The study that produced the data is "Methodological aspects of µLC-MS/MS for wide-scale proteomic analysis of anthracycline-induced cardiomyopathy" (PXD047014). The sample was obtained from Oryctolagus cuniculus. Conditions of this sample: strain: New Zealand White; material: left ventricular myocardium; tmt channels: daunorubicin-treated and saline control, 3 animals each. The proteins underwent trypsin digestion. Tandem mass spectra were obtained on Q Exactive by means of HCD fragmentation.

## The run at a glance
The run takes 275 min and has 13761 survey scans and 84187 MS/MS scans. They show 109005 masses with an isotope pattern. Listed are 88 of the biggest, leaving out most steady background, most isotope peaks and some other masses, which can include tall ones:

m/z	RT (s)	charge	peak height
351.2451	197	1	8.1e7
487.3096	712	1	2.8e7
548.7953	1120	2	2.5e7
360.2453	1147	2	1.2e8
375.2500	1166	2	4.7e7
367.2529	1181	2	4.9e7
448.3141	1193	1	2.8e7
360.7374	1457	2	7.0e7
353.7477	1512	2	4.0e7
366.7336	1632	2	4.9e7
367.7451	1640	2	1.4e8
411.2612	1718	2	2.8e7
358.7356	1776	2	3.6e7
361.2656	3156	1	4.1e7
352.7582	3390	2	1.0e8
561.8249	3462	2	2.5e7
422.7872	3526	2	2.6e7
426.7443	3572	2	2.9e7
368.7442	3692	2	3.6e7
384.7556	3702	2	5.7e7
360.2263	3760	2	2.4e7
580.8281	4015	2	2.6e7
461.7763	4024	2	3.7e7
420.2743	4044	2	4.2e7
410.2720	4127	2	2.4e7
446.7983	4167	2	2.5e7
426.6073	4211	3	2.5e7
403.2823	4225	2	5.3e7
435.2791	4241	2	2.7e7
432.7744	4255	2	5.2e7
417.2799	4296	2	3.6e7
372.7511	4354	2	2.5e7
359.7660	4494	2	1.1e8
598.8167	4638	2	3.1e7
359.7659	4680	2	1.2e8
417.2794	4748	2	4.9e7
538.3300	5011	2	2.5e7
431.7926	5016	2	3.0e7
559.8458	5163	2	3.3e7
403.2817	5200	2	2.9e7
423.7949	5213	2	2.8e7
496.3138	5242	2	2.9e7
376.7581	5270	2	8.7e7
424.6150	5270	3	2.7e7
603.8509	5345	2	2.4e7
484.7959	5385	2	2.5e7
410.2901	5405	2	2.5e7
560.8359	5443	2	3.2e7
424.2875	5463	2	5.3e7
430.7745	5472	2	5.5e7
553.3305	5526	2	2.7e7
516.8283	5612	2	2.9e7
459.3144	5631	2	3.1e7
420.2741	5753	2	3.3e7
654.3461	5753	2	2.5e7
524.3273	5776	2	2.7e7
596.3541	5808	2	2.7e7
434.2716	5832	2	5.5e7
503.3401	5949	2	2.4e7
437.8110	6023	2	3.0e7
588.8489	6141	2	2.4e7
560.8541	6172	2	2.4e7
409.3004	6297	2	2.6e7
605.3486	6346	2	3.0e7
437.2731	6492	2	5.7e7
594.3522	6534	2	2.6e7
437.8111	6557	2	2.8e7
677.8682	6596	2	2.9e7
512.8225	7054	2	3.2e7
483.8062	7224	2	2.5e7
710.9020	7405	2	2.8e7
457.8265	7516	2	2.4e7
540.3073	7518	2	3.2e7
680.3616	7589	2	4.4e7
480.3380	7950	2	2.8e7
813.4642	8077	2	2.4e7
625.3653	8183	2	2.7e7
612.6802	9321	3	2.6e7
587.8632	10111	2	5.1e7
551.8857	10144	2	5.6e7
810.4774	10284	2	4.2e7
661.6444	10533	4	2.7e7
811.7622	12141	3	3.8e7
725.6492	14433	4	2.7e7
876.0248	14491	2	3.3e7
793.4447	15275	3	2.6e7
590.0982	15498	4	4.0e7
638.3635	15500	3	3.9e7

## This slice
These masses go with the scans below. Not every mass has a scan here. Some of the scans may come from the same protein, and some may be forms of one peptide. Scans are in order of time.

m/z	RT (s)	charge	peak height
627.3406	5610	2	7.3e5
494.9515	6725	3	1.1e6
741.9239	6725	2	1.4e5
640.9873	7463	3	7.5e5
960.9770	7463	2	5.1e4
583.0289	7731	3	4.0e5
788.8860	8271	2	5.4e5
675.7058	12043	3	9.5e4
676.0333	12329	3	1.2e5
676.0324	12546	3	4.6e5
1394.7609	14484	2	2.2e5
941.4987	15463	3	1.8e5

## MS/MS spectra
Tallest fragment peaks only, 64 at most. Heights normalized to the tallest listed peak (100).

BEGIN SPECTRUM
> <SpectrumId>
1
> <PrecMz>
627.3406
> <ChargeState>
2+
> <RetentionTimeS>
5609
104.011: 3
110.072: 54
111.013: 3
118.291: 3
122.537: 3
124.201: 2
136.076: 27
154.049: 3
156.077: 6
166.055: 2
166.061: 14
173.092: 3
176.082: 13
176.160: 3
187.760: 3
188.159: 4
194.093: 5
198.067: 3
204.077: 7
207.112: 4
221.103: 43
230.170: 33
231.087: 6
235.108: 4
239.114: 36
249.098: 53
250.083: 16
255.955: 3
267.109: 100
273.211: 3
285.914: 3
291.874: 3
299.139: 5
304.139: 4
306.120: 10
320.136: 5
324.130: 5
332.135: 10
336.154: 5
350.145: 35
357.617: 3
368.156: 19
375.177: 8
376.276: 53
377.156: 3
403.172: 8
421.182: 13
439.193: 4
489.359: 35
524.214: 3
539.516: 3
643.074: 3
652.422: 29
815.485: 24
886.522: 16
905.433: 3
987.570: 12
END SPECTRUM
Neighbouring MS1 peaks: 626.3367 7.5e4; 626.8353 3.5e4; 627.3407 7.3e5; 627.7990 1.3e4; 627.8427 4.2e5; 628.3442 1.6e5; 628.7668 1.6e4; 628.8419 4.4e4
Ranked matches:
#1 EHTAYYIK[+229.1629] [99%]
Matched peaks:
110.072	imm H
136.076	imm Y
173.092	int(TA)
207.112	int(AY-CO)
230.170	whole tag
235.108	int(AY)
239.114	a2
249.098	b2-H2O
267.109	b2
336.154	int(TAY)
350.145	b3-H2O
368.156	b3
376.276	y1
421.182	b4-H2O
439.193	b4
489.359	y2
652.422	y3
815.485	y4
886.522	y5
987.570	y6

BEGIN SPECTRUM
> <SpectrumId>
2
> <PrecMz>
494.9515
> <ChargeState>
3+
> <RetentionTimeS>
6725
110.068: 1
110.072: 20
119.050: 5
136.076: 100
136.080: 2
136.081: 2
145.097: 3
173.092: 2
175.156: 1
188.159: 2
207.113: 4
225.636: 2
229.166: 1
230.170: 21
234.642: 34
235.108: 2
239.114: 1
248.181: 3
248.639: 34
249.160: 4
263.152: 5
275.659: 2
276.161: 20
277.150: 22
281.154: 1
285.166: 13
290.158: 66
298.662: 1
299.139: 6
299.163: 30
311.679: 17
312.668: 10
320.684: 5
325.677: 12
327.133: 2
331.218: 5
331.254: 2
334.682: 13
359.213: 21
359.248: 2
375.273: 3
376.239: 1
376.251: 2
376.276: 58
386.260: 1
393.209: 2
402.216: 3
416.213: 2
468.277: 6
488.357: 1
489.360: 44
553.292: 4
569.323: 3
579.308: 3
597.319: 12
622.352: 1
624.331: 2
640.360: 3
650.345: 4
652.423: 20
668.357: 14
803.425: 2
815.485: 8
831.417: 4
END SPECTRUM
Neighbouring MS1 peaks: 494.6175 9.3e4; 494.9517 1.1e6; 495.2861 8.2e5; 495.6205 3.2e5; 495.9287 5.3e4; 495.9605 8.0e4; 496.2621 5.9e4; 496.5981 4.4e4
Against scan 1, this peptide measures about 229.17 Da heavier. The peaks in common include scan 1's y1, y2, y3 and y4. Moved by the same mass: scan 1's b3 to 597.319, b4 to 668.357.
Ranked matches:
#1 [+229.1629]-EHTAYYIK[+229.1629] [99%]
Matched peaks:
110.072	imm H
136.076	imm Y
145.097	int(TA-CO)
173.092	int(TA)
207.113	int(AY-CO)
230.170	whole tag
235.108	int(AY)
239.114	int(HT)
248.639	b2++
290.158	b3-H2O++
299.139	int(YY-CO)
299.163	b3++
325.677	b4-H2O++
327.133	int(YY)
331.218	a1
334.682	b4++
359.213	b1
359.248	y1-NH3
376.276	y1
416.213	b5++
468.277	a2
489.360	y2
569.323	a3
579.308	b3-H2O
597.319	b3
640.360	a4
650.345	b4-H2O
652.423	y3
668.357	b4
803.425	a5
815.485	y4
831.417	b5

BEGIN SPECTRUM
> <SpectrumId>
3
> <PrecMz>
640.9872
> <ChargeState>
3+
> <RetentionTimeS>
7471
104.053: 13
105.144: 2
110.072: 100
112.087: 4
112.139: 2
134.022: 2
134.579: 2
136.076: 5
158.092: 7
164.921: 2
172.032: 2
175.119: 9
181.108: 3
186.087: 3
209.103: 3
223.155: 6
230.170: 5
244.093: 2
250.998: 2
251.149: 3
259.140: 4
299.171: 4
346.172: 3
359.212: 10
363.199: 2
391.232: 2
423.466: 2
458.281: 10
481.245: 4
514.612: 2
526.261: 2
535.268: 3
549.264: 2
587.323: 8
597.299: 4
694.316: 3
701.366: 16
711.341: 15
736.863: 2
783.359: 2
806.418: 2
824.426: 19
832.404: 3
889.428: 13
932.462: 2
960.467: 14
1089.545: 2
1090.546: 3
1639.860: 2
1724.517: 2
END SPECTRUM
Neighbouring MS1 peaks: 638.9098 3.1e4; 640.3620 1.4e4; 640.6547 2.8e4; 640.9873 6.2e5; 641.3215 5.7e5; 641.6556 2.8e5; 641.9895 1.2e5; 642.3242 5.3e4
Ranked matches:
#1 [+229.1629]-EVENMGAHLNAYSTR [99%]
Matched peaks:
104.053	imm M
110.072	imm H
112.087	imm R-NH3
136.076	imm Y
158.092	y1-NH3
175.119	y1
181.108	int(AH-CO)
186.087	int(NA)
209.103	int(AH)
223.155	int(HL-CO)
230.170	whole tag
244.093	int(EN)
251.149	int(HL)
259.140	y2-NH3
299.171	int(LNA)
346.172	y3-NH3
359.212	b1
363.199	y3
458.281	b2
481.245	y8++
526.261	y4
549.264	b8++
587.323	b3
597.299	y5
694.316	y6-NH3
701.366	b4
711.341	y6
806.418	y7-H2O
824.426	y7
832.404	b5
889.428	b6
960.467	b7
1089.545	y10
1090.546	y10 13C

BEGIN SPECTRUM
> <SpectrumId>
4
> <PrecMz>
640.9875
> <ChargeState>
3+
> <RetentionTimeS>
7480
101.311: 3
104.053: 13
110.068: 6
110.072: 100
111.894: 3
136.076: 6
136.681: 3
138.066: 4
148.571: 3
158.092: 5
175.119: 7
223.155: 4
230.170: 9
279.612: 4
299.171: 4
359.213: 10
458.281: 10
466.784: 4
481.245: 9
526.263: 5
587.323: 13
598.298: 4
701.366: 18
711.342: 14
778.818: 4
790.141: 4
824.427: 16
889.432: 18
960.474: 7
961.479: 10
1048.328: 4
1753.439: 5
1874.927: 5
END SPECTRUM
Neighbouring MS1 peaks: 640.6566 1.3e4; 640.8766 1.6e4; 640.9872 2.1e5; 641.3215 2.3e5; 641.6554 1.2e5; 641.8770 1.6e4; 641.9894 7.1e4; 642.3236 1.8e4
The same precursor as scan 3 and at about the same time. Shared peaks include scan 3's b4, b6, b7, y1, y4, y6, y7 and y8++.
Ranked matches:
#1 [+229.1629]-EVENMGAHLNAYSTR [99%]
Matched peaks:
104.053	imm M
110.072	imm H
136.076	imm Y
158.092	y1-NH3
175.119	y1
230.170	whole tag
299.171	int(LNA)
359.213	b1
458.281	b2
481.245	y8++
526.263	y4
587.323	b3
701.366	b4
711.342	y6
824.427	y7
889.432	b6
960.474	b7
961.479	y8

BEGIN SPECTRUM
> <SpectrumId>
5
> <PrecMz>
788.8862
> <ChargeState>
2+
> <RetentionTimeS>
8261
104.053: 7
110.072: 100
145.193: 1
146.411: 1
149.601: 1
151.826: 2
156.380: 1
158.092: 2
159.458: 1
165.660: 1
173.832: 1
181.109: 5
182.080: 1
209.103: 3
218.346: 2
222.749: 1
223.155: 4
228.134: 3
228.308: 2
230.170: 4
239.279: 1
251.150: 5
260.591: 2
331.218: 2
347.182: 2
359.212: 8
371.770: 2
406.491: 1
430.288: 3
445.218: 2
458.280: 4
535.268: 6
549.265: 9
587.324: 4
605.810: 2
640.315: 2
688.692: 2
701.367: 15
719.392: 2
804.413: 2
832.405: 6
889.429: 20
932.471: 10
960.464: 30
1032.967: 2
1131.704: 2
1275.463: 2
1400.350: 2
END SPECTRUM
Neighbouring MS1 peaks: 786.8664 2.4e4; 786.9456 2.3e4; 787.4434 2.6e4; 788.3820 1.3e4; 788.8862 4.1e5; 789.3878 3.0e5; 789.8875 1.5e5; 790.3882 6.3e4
Against scan 3, the neutral mass is about 344.18 Da lighter. The peaks in common include scan 3's b1, b2, b3, b4, b5, b6, b7 and b8++. Shifted by that mass: that scan's y4 to 182.080 (y1 here).
Ranked matches:
#1 [+229.1629]-EVENMGAHLNAY [99%]
Matched peaks:
104.053	imm M
110.072	imm H
181.109	int(AH-CO)
182.080	y1
209.103	int(AH)
223.155	int(HL-CO)
228.134	int(LN)
230.170	whole tag
251.150	int(HL)
331.218	a1
359.212	b1
430.288	a2
458.280	b2
549.265	b8++
587.324	b3
605.810	b9++
701.367	b4
804.413	a5
832.405	b5
889.429	b6
932.471	a7
960.464	b7

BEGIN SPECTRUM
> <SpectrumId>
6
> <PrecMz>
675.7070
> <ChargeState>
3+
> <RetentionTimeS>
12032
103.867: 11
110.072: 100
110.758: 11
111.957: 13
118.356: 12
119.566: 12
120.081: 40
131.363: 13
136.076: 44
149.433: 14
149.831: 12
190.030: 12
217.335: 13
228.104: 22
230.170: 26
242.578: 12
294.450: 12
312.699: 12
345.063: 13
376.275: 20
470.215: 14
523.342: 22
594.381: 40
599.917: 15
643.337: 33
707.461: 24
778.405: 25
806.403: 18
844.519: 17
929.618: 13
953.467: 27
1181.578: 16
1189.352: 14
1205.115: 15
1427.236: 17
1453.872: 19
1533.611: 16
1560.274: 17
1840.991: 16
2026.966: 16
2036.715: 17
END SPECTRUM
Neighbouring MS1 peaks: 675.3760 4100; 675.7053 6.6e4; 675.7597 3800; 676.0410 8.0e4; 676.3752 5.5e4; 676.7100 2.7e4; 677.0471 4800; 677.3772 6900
Ranked matches:
#1 [+229.1629]-NNGAGYFVEHLAFK[+229.1629] [99%]
Matched peaks:
110.072	imm H
120.081	imm F
136.076	imm Y
230.170	whole tag
376.275	y1
523.342	y2
594.381	y3
643.337	b5
707.461	y4
778.405	a6
806.403	b6
844.519	y5
953.467	b7
1181.578	b9

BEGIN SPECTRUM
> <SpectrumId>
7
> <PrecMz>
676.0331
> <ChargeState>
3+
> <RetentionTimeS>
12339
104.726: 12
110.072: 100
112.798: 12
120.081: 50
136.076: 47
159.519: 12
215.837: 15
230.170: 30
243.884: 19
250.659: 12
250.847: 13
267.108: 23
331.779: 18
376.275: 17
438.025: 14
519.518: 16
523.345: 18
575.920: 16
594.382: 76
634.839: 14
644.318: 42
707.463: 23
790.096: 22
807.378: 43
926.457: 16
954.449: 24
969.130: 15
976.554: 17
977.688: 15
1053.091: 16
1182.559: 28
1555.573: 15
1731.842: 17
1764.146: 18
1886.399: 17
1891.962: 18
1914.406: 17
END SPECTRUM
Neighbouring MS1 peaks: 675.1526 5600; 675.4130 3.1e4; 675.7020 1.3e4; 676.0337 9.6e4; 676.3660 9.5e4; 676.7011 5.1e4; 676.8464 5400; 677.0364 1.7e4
Against scan 6, the neutral mass is about 0.98 Da heavier. Recurring here: scan 6's y1, y2, y3 and y4. Moved by the same mass: that scan's b5 to 644.318, b6 to 807.378, b7 to 954.449, b9 to 1182.559.
Ranked matches:
#1 [+229.1629]-NN[+0.9840]GAGYFVEHLAFK[+229.1629] [75%]
#2 [+229.1629]-N[+0.9840]NGAGYFVEHLAFK[+229.1629] [20%]
The site of the modification is ambiguous.
Matched peaks (first sequence):
110.072	imm H
120.081	imm F
136.076	imm Y
230.170	whole tag
267.108	int(EH)
376.275	y1
523.345	y2
594.382	y3
644.318	b5
707.463	y4
807.378	b6
926.457	a7
954.449	b7
1182.559	b9

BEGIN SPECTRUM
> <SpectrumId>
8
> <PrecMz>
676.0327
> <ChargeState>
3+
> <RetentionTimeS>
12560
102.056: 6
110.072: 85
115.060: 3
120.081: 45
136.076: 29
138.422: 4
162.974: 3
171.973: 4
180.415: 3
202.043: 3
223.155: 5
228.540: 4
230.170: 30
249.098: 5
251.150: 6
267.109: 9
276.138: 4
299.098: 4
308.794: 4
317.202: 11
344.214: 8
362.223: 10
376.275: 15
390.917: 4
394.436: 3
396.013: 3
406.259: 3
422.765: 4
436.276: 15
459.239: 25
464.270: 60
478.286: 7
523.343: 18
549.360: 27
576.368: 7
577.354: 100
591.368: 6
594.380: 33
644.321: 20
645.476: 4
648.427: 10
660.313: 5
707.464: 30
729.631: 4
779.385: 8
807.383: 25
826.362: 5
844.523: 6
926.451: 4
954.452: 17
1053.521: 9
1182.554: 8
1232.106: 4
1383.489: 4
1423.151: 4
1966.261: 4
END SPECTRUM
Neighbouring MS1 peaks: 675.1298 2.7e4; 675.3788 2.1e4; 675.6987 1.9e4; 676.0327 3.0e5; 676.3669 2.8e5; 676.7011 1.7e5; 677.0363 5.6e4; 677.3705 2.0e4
Against scan 6, this peptide measures about 0.98 Da heavier. Shared peaks include that scan's y1, y2, y3, y4 and y5. Shifted by that mass: scan 6's b5 to 644.321, b6 to 807.383, b7 to 954.452, b9 to 1182.554.
Ranked matches:
#1 [+229.1629]-NN[+0.9840]GAGYFVEHLAFK[+229.1629] [98%]
Matched peaks:
102.056	imm E
110.072	imm H
120.081	imm F
136.076	imm Y
223.155	int(HL-CO)
230.170	whole tag
249.098	int(EH-H2O)
251.150	int(HL)
267.109	int(EH)
344.214	b1
376.275	y1
422.765	y5++
459.239	b2
478.286	y6-H2O++
523.343	y2
576.368	y3-H2O
577.354	y3-NH3
594.380	y3
644.321	b5
660.313	b10++
707.464	y4
779.385	a6
807.383	b6
844.523	y5
926.451	a7
954.452	b7
1053.521	b8
1182.554	b9

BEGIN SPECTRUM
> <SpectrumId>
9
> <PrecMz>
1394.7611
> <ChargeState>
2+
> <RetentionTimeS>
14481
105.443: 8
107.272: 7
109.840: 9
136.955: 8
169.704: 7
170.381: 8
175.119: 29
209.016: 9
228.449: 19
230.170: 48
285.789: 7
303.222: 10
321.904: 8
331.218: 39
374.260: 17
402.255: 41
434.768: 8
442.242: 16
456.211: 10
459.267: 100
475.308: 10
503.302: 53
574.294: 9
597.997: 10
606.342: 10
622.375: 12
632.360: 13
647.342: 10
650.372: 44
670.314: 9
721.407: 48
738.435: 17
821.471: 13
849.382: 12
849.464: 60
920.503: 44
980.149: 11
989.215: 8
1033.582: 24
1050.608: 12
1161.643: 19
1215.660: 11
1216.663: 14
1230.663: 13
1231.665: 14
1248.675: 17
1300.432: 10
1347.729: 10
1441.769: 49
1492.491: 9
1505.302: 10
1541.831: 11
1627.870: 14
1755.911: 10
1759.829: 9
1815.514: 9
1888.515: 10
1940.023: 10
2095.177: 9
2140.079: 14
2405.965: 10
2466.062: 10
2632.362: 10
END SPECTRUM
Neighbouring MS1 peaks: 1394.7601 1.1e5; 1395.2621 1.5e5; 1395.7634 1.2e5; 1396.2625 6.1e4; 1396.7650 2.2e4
Ranked matches:
#1 [+229.1629]-TATFAQALQSVPETQVSLLDNGLR [99%]
Matched peaks:
175.119	y1
230.170	whole tag
303.222	a1
331.218	b1
374.260	a2
402.255	b2
442.242	y4-NH3
456.211	int(PETQ)
459.267	y4
475.308	a3
503.302	b3
574.294	y5
622.375	a4
632.360	b4-H2O
650.372	b4
721.407	b5
821.471	a6
849.464	b6
920.503	b7
1033.582	b8
1161.643	b9
1215.660	y11
1216.663	y11 13C
1230.663	b10-H2O
1231.665	b10-H2O 13C
1248.675	b10
1441.769	y13
1627.870	y15
1755.911	y16

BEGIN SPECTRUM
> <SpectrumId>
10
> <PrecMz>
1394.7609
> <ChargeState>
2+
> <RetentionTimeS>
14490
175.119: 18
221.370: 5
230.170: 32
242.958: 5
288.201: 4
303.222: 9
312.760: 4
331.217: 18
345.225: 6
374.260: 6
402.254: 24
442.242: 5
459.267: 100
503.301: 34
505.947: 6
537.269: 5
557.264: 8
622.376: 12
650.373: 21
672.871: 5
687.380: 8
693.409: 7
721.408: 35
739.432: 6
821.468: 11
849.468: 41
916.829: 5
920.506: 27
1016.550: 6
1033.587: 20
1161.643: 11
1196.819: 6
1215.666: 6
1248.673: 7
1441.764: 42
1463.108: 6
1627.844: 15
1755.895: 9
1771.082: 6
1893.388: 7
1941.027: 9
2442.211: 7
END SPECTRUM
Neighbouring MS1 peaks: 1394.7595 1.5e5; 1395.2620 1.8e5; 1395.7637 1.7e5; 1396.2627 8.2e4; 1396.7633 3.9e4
Same precursor as scan 9 and at about the same time. The peaks in common include scan 9's b8, b9, b10, y1, y4, y11, y13 and y15.
Ranked matches:
#1 [+229.1629]-TATFAQALQSVPETQVSLLDNGLR [99%]
Matched peaks:
175.119	y1
230.170	whole tag
288.201	y2
303.222	a1
331.217	b1
345.225	y3
374.260	a2
402.254	b2
442.242	y4-NH3
459.267	y4
503.301	b3
557.264	y5-NH3
622.376	a4
650.373	b4
687.380	y6
693.409	a5
721.408	b5
821.468	a6
849.468	b6
920.506	b7
1016.550	b8-NH3
1033.587	b8
1161.643	b9
1215.666	y11
1248.673	b10
1441.764	y13
1627.844	y15

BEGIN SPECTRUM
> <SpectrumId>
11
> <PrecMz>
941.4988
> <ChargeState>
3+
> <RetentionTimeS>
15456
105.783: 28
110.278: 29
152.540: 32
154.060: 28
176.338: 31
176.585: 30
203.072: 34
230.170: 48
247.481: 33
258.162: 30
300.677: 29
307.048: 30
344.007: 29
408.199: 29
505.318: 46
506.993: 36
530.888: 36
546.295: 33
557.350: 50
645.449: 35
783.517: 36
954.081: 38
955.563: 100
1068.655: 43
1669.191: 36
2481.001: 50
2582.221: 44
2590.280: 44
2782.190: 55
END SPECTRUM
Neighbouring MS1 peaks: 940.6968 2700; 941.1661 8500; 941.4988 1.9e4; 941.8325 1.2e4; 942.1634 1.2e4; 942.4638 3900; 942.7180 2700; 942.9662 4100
Ranked matches:
#1 [+229.1629]-VVELLGDIVQNC[+45.9877]SLEDSQVEK[+229.1629] selected as M+1 [90%]
Matched peaks:
230.170	whole tag
505.318	y2
557.350	b3
783.517	b5
955.563	b7
1068.655	b8

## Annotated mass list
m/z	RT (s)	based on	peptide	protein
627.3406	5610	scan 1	EHTAYYIK[+229.1629]	UQCRC1
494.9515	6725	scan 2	[+229.1629]-EHTAYYIK[+229.1629]	UQCRC1
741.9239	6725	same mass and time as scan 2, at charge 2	[+229.1629]-EHTAYYIK[+229.1629]	UQCRC1
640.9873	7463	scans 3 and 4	[+229.1629]-EVENMGAHLNAYSTR	UQCRC1
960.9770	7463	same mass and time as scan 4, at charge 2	[+229.1629]-EVENMGAHLNAYSTR	UQCRC1
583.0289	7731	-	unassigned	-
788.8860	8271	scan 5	[+229.1629]-EVENMGAHLNAY	UQCRC1
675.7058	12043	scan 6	[+229.1629]-NNGAGYFVEHLAFK[+229.1629]	UQCRC1
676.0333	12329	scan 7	[+229.1629]-NN[+0.9840]GAGYFVEHLAFK[+229.1629] (site uncertain)	UQCRC1
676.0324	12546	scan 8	[+229.1629]-NN[+0.9840]GAGYFVEHLAFK[+229.1629]	UQCRC1
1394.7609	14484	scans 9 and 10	[+229.1629]-TATFAQALQSVPETQVSLLDNGLR	UQCRC1
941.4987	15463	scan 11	[+229.1629]-VVELLGDIVQNC[+45.9877]SLEDSQVEK[+229.1629] selected as M+1	UQCRC1

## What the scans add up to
- Scans 1, 2, 3, 4, 5, 6, 7, 8, 9, 10 and 11: 6 peptides of Cytochrome b-c1 complex subunit 1, mitochondrial (UQCRC1, G1SGP1). These scans cover residues 35-58, 86-99, 112-134 and 143-163 of its 480 residues.